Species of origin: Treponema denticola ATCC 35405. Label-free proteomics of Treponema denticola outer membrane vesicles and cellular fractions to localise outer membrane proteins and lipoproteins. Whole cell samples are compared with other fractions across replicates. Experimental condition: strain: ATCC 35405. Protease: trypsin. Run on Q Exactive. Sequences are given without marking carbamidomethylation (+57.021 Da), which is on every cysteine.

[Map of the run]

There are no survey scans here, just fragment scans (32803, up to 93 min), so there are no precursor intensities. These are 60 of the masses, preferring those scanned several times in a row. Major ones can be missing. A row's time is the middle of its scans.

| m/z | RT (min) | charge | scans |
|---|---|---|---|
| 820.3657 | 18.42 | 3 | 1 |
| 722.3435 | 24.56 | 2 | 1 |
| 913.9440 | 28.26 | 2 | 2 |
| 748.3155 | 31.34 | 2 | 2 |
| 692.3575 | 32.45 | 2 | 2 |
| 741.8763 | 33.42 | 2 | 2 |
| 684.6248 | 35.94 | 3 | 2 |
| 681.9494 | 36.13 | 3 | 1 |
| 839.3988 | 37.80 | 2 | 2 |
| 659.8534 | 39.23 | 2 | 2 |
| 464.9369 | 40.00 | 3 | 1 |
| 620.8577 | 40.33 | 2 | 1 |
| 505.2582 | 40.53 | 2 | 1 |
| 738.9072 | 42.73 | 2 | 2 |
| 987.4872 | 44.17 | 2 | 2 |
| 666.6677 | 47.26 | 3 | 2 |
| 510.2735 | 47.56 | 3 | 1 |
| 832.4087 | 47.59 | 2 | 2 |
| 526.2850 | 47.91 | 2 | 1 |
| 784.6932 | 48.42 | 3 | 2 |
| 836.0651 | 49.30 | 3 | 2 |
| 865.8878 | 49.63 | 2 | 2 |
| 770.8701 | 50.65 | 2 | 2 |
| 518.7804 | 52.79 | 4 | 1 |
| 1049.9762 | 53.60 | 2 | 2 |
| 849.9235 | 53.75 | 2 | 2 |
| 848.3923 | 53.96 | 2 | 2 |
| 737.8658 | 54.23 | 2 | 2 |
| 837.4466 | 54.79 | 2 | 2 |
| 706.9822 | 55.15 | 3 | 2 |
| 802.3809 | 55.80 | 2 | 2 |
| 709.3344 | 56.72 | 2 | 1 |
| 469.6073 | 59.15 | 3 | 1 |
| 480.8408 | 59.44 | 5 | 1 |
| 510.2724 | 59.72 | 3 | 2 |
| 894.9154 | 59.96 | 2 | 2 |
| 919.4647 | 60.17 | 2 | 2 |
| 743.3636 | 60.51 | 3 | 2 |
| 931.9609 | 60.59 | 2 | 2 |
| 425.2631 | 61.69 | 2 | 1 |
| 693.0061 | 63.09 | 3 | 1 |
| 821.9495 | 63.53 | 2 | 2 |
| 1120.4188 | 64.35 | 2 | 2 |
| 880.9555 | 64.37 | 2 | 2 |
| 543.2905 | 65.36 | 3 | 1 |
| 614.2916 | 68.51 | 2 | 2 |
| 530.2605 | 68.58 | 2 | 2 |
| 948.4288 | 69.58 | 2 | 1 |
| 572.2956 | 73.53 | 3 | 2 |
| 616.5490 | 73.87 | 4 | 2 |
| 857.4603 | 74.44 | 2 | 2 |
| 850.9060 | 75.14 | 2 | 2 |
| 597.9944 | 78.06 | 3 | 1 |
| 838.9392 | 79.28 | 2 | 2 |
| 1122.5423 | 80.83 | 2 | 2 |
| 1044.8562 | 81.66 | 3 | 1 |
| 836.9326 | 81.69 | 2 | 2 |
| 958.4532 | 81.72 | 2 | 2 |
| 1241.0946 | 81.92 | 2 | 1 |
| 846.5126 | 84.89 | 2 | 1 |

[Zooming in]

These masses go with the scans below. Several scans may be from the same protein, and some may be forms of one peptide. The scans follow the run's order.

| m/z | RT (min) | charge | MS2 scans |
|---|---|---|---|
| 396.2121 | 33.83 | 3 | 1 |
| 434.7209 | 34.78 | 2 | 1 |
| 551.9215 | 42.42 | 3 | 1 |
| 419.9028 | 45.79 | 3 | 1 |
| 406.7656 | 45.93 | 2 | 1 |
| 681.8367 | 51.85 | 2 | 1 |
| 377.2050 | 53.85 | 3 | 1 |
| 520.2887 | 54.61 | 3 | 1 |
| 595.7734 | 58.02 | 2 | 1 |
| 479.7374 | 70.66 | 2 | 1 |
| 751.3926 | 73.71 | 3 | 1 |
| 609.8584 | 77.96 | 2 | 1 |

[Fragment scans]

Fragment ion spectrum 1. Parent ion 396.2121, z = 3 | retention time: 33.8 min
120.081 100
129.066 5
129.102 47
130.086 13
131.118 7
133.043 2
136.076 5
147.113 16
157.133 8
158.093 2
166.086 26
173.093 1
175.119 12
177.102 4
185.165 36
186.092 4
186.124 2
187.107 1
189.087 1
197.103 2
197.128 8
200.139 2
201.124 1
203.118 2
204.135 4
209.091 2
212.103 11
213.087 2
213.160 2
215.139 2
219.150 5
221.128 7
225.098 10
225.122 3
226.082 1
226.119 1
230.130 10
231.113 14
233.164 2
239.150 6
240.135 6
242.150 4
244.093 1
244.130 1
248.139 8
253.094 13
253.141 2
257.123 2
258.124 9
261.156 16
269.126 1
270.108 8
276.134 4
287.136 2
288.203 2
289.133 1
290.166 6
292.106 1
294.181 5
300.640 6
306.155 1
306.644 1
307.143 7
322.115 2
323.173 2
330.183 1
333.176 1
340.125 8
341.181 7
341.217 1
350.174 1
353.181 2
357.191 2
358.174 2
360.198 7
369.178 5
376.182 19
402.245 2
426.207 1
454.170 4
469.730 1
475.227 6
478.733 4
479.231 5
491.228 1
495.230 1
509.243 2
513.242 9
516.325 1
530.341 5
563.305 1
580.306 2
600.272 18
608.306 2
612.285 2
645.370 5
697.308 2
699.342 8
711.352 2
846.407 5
Call: VIQFVSHDGGK - firm, 99%
Source protein: exo-alpha-sialidase (TDE_0471, Q73QH2)
Marked peaks:
F immonium 120.081
y1-H2O 129.102
a2 185.165
y4 376.182
y6 600.272
y1 147.113
y3 261.156
int HD 253.094
y1-NH3 130.086
int SH 225.098
y5 513.242
y7 699.342
int SHD 340.125
int QF-CO 248.139
y6^2+ 300.640
y8 846.407
y9-NH3^2+ 479.231
int QF 276.134
y2 204.135
int IQ 242.150
y9-H2O^2+ 478.733
y4-H2O 358.174
b2 213.160
y5^2+ 257.123
y2-H2O 186.124
int SH-CO 197.103
int SHD-H2O 322.115
y3-NH3 244.130
y5-H2O 495.230
y2-NH3 187.107
y7^2+ 350.174
b3 341.217
Probably mixed in: TFSEKFQVHDANR, charge 4, m/z 395.45; its peaks: y1 175.119, y3 360.198, y4 475.227, y5 612.285, y6 711.352

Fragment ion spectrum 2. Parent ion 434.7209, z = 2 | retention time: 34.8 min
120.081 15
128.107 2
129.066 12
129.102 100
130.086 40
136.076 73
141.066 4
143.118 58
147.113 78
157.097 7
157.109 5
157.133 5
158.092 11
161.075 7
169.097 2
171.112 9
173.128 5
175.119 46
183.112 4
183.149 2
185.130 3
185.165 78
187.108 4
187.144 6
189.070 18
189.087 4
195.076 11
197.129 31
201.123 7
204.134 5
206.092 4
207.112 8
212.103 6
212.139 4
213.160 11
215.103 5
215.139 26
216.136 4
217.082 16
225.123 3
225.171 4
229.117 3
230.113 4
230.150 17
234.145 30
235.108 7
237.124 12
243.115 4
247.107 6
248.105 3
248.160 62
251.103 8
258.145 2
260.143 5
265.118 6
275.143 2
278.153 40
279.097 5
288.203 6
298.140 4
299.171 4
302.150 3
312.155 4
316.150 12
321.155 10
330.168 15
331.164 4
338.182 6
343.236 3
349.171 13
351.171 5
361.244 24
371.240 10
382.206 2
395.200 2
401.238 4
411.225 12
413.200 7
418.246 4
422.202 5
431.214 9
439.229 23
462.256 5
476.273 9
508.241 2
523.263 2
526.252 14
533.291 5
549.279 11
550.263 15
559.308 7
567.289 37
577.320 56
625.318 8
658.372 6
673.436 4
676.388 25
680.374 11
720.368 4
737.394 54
Call: MGIQTYR - firm, 99%
Source protein: Glycosyl hydrolase, family 1 (TDE_1882, Q73LI1)
Marked peaks:
Y immonium 136.076
y6 737.394
y1 175.119
y4 567.289
y3 439.229
b2 189.070
y4-NH3 550.263
y5 680.374
y4-H2O 549.279
y1-NH3 158.092
y2-NH3 321.155
a2 161.075
y2 338.182
y3-NH3 422.202
y1-H2O 157.109
int GIQ 299.171
y6-NH3 720.368
b3 302.150
y4-H2O^2+ 275.143

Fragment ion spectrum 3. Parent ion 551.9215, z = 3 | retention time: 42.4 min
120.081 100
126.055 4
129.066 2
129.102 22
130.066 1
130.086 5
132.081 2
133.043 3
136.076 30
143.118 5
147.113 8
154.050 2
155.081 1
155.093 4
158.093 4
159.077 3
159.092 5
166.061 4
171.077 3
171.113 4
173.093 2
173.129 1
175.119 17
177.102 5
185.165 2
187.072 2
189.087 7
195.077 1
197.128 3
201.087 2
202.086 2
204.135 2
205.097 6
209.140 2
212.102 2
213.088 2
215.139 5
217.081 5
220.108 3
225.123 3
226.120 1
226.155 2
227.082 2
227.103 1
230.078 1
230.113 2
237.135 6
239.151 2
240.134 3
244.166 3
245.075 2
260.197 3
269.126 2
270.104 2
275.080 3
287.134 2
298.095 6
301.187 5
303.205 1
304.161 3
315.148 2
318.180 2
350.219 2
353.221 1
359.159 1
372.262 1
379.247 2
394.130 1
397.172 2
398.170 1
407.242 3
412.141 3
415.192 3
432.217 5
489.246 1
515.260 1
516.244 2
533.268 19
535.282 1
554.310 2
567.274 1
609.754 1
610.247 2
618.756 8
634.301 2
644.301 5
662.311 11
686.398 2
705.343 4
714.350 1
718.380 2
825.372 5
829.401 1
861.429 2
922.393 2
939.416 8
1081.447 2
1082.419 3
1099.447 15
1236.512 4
Call: FGLVHCNYETQER as its M+1 isotope - firm, 99%
Source protein: Glycosyl hydrolase, family 1 (TDE_1882, Q73LI1)
Marked peaks:
F immonium 120.081
Y immonium 136.076
y4 533.268
y1 175.119
y8 1099.447
y5 662.311
y7 939.416
y9^2+ 618.756
int VH 237.135
int HC 298.095
b2 205.097
a2 177.102
y6 825.372
int GL-CO 143.118
y5-H2O 644.301
y3 432.217
int GL 171.113
y9 1236.512
y1-NH3 158.093
y2 304.161
y8-NH3 1082.419
int GLVH 407.242
int HCN 412.141
y3-NH3 415.192
C(cam) immonium 133.043
int CN 275.080
int VH-CO 209.140
int LVH 350.219
y9-NH3^2+ 610.247
y7-NH3 922.393
int TQ 230.113
y2-NH3 287.134
b3 318.180
int TQ-H2O 212.102
y4-NH3 516.244
b5 554.310
int HC-CO 270.104
int ETQ 359.159
y9-H2O^2+ 609.754
y4-H2O 515.260

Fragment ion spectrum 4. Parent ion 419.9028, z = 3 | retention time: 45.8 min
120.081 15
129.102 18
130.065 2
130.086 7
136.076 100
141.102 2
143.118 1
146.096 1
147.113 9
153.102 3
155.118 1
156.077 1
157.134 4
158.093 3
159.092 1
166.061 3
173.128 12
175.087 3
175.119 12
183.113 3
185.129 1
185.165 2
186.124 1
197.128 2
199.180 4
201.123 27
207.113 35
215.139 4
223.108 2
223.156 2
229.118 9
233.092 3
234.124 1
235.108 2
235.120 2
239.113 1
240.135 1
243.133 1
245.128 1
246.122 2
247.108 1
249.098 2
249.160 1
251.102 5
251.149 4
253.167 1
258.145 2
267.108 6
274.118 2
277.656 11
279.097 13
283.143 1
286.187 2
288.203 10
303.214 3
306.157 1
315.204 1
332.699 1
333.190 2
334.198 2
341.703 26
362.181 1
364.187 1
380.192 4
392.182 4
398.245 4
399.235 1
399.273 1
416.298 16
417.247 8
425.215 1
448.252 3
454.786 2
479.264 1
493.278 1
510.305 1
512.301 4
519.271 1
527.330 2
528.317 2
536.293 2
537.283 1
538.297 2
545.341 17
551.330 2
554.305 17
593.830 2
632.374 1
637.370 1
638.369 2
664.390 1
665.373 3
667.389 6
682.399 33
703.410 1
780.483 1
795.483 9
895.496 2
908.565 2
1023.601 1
Call: AYDLIHEIRK - firm, 99%
Source protein: Glycosyl hydrolase, family 1 (TDE_1882, Q73LI1)
Marked peaks:
Y immonium 136.076
a2 207.113
y5 682.399
int DL-CO 201.123
y5^2+ 341.703
y1-H2O 129.102
y4 545.341
y3 416.298
int YD 279.097
int DL 229.118
y6 795.483
y1 147.113
y1-NH3 130.086
int HE 267.108
int YD-CO 251.102
int IH 251.149
y6^2+ 398.245
y8^2+ 512.301
int IHE 380.192
int EI-CO 215.139
int YDL 392.182
y5-NH3 665.373
y2 303.214
y4-NH3 528.317
y7 908.565
y5-NH3^2+ 333.190
y7^2+ 454.786
y2-NH3 286.187
int IH-CO 223.156
b2 235.108
int HEIR 536.293
int HE-H2O 249.098
y9^2+ 593.830
y4-H2O 527.330
y3-NH3 399.273
int IHE-H2O 362.181
int EIR 399.235
int EI 243.133
int HE-CO 239.113
int DLIH 479.264
y8 1023.601
y5-H2O 664.390
y5-H2O^2+ 332.699
int LIHE 493.278

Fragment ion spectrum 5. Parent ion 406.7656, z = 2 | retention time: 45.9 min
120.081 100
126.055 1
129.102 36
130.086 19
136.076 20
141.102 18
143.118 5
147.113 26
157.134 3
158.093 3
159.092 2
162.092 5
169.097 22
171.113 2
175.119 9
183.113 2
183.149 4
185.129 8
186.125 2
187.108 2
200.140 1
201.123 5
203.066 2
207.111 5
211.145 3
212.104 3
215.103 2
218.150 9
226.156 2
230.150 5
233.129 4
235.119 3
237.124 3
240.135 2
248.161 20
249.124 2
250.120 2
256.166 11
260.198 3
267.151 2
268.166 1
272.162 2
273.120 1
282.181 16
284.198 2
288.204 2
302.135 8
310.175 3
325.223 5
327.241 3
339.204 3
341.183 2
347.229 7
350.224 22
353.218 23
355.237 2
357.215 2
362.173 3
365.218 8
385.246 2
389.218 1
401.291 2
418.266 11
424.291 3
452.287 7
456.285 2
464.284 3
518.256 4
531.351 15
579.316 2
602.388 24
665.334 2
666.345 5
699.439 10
Call: IPALAVTK - firm, 99%
Source protein: exo-alpha-sialidase (TDE_0471, Q73QH2)
Marked peaks:
y1-H2O 129.102
y1 147.113
y6 602.388
int PALA 353.218
y7^2+ 350.224
y2 248.161
y1-NH3 130.086
b3 282.181
y5 531.351
int ALA 256.166
y4 418.266
y7 699.439
y3 347.229
int PALAV 452.287
y2-H2O 230.150
y4-NH3^2+ 201.123
a2 183.149
b2 211.145
int LAV 284.198
int AVT 272.162
int ALAV 355.237
int LAVT 385.246
Probably mixed in: FSDVFAK, charge 2, m/z 407.21; its peaks: y2 218.150, y3 365.218, y4 464.284, y5 579.316, y6 666.345

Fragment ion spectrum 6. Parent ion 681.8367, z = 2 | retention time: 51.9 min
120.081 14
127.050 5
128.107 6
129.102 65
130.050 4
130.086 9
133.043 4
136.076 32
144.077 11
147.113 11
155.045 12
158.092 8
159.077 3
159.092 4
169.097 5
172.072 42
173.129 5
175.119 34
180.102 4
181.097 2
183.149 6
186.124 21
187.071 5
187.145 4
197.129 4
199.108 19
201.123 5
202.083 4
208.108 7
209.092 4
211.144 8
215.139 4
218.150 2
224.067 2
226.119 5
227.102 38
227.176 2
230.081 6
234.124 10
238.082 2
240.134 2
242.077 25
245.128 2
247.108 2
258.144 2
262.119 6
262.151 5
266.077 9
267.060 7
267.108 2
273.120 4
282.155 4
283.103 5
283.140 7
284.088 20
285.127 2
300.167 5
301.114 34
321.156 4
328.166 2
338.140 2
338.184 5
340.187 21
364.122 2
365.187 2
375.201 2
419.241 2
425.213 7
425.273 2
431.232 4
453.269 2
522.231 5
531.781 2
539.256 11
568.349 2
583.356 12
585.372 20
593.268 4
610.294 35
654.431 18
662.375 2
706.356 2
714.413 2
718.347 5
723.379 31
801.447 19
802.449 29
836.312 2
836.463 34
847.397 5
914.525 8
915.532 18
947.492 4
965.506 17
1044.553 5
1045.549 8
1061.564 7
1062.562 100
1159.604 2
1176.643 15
Call: NGEPELLANSYR - firm, 99%
Source protein: Appr-1-p processing enzyme domain protein (TDE_0232, Q73R59)
Marked peaks:
y9 1062.562
b2 172.072
int EP 227.102
y5 610.294
y7 836.463
y1 175.119
b3 301.114
Y immonium 136.076
y6 723.379
int PEL 340.187
b3-NH3 284.088
int EP-CO 199.108
y8 965.506
b2-NH3 155.045
a2 144.077
y4 539.256
y1-NH3 158.092
y3 425.213
y2 338.184
b3-H2O 283.103
y9-H2O 1044.553
y4-NH3 522.231
int GE 187.071
int EP-H2O 209.092
int NS 202.083
y5-NH3 593.268
a3 273.120
y2-NH3 321.156
y8-H2O 947.492
int GE-CO 159.077
y6-NH3 706.356
int LL 227.176
int PELL 453.269
y9^2+ 531.781

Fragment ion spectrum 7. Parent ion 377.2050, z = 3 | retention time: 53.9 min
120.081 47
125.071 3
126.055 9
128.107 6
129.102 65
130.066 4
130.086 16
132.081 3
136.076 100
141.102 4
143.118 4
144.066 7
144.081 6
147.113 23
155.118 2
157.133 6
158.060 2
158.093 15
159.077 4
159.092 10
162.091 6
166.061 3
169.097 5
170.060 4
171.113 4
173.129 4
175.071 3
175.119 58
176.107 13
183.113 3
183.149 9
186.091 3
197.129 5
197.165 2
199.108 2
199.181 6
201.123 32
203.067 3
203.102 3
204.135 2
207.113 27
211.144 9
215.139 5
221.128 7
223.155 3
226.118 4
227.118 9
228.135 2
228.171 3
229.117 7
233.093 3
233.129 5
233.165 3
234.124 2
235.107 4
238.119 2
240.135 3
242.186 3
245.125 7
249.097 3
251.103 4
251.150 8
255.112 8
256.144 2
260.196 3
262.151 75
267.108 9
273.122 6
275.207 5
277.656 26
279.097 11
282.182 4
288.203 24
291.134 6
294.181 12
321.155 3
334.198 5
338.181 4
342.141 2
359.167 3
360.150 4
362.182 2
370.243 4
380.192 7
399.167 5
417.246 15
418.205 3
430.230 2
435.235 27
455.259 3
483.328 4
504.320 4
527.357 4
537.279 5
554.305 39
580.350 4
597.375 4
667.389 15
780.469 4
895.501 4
Relative to scan 4, this peptide measures about 128.09 Da lighter. Recurring here: scan 4's b2. Shifted by that mass, divided by the ion's charge: scan 4's y2 to 175.119 (y1 here), y3 to 288.203 (y2 here), y4 to 417.246 (y3 here), y5 to 554.305 (y4 here), y5^2+ to 277.656 (y4^2+ here).
Call: AYDLIHEIR - firm, 99%
Source protein: Glycosyl hydrolase, family 1 (TDE_1882, Q73LI1)
Marked peaks:
Y immonium 136.076
y1 175.119
y4 554.305
a2 207.113
y4^2+ 277.656
y2 288.203
y5 667.389
y3 417.246
y1-NH3 158.093
int IHE 380.192
y4-NH3 537.279
y5^2+ 334.198
y6 780.469
y7 895.501
b2 235.107
int IHE-H2O 362.182

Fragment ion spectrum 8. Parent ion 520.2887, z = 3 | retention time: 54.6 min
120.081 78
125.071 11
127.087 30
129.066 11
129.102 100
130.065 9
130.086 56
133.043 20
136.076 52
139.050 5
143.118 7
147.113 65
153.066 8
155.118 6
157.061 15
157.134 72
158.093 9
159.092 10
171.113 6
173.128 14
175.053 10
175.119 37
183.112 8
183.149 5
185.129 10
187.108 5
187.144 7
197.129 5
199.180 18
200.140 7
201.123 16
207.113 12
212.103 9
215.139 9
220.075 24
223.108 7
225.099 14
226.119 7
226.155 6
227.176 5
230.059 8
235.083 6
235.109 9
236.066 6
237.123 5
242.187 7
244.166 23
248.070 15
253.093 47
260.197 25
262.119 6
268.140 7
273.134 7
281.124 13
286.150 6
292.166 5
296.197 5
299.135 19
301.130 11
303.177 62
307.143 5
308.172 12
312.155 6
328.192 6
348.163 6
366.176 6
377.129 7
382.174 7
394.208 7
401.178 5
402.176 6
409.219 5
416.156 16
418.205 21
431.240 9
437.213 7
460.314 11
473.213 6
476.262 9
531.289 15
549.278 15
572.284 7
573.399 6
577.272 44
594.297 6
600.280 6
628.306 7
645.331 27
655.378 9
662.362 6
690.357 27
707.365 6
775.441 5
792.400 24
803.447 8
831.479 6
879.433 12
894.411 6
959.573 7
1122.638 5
Call: AIDHYKEELSLLK - firm, 99%
Source protein: Glycosyl hydrolase, family 1 (TDE_1882, Q73LI1)
Marked peaks:
y1-H2O 129.102
a2 157.134
y1 147.113
y1-NH3 130.086
Y immonium 136.076
y2 260.197
int DHY 416.156
y4 460.314
b2 185.129
b4 437.213
y3^2+ 187.144
y2-H2O 242.187
y8 959.573
a5 572.284
int IDH 366.176
y7 831.479
b5 600.280
y5 573.399
a4 409.219
y9 1122.638

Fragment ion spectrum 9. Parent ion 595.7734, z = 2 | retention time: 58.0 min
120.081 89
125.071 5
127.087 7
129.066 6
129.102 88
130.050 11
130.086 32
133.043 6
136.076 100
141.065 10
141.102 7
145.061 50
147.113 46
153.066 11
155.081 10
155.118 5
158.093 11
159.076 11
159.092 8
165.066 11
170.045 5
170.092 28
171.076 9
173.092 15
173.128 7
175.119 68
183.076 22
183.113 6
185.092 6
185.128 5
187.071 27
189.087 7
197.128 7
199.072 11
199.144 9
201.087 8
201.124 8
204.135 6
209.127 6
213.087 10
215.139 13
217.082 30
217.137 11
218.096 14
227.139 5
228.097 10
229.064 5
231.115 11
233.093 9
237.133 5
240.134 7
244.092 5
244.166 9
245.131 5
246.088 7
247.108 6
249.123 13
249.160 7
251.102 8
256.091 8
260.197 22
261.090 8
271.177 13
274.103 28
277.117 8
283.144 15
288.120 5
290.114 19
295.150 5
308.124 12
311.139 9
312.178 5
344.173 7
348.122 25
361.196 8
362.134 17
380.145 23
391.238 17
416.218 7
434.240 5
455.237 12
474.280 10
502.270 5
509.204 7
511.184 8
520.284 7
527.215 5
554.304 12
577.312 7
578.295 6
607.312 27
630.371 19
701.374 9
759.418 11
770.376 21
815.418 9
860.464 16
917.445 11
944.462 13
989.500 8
Call: SGEFYSEMIK - firm, 99%
Source protein: Glycosyl hydrolase, family 1 (TDE_1882, Q73LI1)
Marked peaks:
Y immonium 136.076
F immonium 120.081
y1-H2O 129.102
b2 145.061
y1 147.113
y1-NH3 130.086
b3 274.103
y5 607.312
int SEM 348.122
int YSE 380.145
y2 260.197
y6 770.376
int YSE-H2O 362.134
y3 391.238
y7 917.445
int YSEM 511.184
b3-H2O 256.091
y4 520.284
y4-H2O 502.270
int EFYS 527.215

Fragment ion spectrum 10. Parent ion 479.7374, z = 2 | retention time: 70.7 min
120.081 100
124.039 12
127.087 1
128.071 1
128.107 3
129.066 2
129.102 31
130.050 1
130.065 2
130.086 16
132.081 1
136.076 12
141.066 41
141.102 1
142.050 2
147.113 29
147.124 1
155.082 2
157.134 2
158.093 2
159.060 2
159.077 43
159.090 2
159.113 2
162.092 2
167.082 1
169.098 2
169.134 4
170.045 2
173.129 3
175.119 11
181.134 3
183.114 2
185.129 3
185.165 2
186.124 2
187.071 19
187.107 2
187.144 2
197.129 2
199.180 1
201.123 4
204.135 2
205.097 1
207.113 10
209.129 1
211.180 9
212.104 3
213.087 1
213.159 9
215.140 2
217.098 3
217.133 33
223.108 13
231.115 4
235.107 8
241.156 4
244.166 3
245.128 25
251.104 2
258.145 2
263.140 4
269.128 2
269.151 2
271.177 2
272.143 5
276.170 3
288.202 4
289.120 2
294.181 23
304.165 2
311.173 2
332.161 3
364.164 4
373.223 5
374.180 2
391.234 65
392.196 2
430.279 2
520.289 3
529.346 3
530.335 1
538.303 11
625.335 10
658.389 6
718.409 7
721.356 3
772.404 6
Call: GEFSFPFK - firm, 99%
Source protein: Glycosyl hydrolase, family 1 (TDE_1882, Q73LI1)
Marked peaks:
F immonium 120.081
y3 391.234
a2 159.077
int FP-CO 217.133
y1-H2O 129.102
y1 147.113
int FP 245.128
y2 294.181
b2 187.071
y1-NH3 130.086
y4 538.303
y5 625.335
int FS-CO 207.113
int FS 235.107
y6 772.404
y3-H2O 373.223
y2-H2O 276.170
int FS-H2O 217.098
int SFP 332.161
y4-H2O 520.289
y5-H2O^2+ 304.165
int FPF 392.196

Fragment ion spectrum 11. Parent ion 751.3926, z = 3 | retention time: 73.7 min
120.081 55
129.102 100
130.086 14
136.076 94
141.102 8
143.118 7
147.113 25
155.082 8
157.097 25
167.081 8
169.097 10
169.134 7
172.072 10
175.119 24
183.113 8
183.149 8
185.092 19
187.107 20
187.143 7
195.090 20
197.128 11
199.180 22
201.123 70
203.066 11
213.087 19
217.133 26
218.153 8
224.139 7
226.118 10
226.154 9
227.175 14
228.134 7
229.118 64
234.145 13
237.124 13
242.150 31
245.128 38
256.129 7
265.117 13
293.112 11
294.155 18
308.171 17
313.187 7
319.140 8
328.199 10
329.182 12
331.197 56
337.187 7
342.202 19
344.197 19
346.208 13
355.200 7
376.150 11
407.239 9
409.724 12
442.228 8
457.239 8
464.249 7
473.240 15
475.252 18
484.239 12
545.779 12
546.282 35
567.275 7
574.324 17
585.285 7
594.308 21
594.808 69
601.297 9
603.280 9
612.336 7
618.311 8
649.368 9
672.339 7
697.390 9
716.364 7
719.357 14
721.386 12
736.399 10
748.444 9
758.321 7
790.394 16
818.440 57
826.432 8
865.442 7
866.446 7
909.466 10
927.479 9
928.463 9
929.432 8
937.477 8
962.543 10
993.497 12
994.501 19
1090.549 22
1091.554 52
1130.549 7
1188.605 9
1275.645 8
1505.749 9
Call: unassigned

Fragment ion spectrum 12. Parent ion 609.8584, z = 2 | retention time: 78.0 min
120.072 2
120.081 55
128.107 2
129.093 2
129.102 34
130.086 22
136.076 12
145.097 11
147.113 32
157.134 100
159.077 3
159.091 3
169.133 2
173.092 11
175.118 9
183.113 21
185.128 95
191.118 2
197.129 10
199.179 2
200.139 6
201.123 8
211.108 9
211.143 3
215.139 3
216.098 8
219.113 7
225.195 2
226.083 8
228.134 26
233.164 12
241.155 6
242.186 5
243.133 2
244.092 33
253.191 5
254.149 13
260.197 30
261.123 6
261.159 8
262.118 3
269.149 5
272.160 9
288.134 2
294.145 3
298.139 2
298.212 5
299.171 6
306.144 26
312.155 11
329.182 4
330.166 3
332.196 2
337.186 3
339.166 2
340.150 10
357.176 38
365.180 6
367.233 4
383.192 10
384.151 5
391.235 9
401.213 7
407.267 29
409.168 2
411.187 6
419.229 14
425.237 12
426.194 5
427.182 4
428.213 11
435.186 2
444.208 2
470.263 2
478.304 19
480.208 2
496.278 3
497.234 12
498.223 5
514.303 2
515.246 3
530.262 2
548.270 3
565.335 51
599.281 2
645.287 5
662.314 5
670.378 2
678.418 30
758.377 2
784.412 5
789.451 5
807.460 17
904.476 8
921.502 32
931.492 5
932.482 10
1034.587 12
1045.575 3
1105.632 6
Call: IALNEISAFLK - firm, 99%
Source protein: Appr-1-p processing enzyme domain protein (TDE_0232, Q73R59)
Marked peaks:
a2 157.134
b2 185.128
F immonium 120.081
y5 565.335
int LNE 357.176
y1-H2O 129.102
int NE 244.092
y1 147.113
y8 921.502
y6 678.418
y2 260.197
y3 407.267
int LN 228.134
int SAF 306.144
y1-NH3 130.086
int IS-H2O 183.113
y4 478.304
y7 807.460
int ISAF 419.229
int ISA-H2O 254.149
int FL-CO 233.164
y9 1034.587
int EIS-H2O 312.155
int ALNE 428.213
int ISA 272.160
int NE-H2O 226.083
int IS 201.123
int NE-CO 216.098
y8-NH3 904.476
int FL 261.159
int AF 219.113
int LN-CO 200.139
y10 1105.632
int ALN 299.171
y7-H2O 789.451
y2-H2O 242.186
b3 298.212
int EI-CO 215.139
int EIS 330.166
int SA 159.077
int NEIS 444.208
int EI 243.133
int LNE-H2O 339.166
int SAF-H2O 288.134
int AFL 332.196
int AF-CO 191.118
int LNEI 470.263

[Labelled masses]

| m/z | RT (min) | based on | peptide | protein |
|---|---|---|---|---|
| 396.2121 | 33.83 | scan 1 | VIQFVSHDGGK | exo-alpha-sialidase (Q73QH2) |
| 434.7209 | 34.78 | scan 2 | MGIQTYR | Glycosyl hydrolase, family 1 (Q73LI1) |
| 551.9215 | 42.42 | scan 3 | FGLVHCNYETQER as its M+1 isotope | Glycosyl hydrolase, family 1 (Q73LI1) |
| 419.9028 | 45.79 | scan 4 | AYDLIHEIRK | Glycosyl hydrolase, family 1 (Q73LI1) |
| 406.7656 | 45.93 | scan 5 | IPALAVTK | exo-alpha-sialidase (Q73QH2) |
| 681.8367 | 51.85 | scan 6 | NGEPELLANSYR | Appr-1-p processing enzyme domain protein (Q73R59) |
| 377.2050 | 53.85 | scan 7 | AYDLIHEIR | Glycosyl hydrolase, family 1 (Q73LI1) |
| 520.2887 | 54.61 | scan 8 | AIDHYKEELSLLK | Glycosyl hydrolase, family 1 (Q73LI1) |
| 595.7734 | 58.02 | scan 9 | SGEFYSEMIK | Glycosyl hydrolase, family 1 (Q73LI1) |
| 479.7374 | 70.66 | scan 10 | GEFSFPFK | Glycosyl hydrolase, family 1 (Q73LI1) |
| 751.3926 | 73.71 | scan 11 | unassigned | - |
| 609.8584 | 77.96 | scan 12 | IALNEISAFLK | Appr-1-p processing enzyme domain protein (Q73R59) |

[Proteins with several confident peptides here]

- Scans 1 and 5: 2 peptides of exo-alpha-sialidase (TDE_0471, Q73QH2). These scans cover residues 141-148 and 239-249 of its 543 residues.
- Scans 2, 3, 4, 7, 8, 9 and 10: 7 peptides of Glycosyl hydrolase, family 1 (TDE_1882, Q73LI1). These scans cover residues 63-69, 88-100, 195-204, 254-261, 380-392 and 397-406 of its 427 residues.
- Scans 6 and 12: 2 peptides of Appr-1-p processing enzyme domain protein (TDE_0232, Q73R59). These scans cover residues 90-101 and 135-145 of its 176 residues.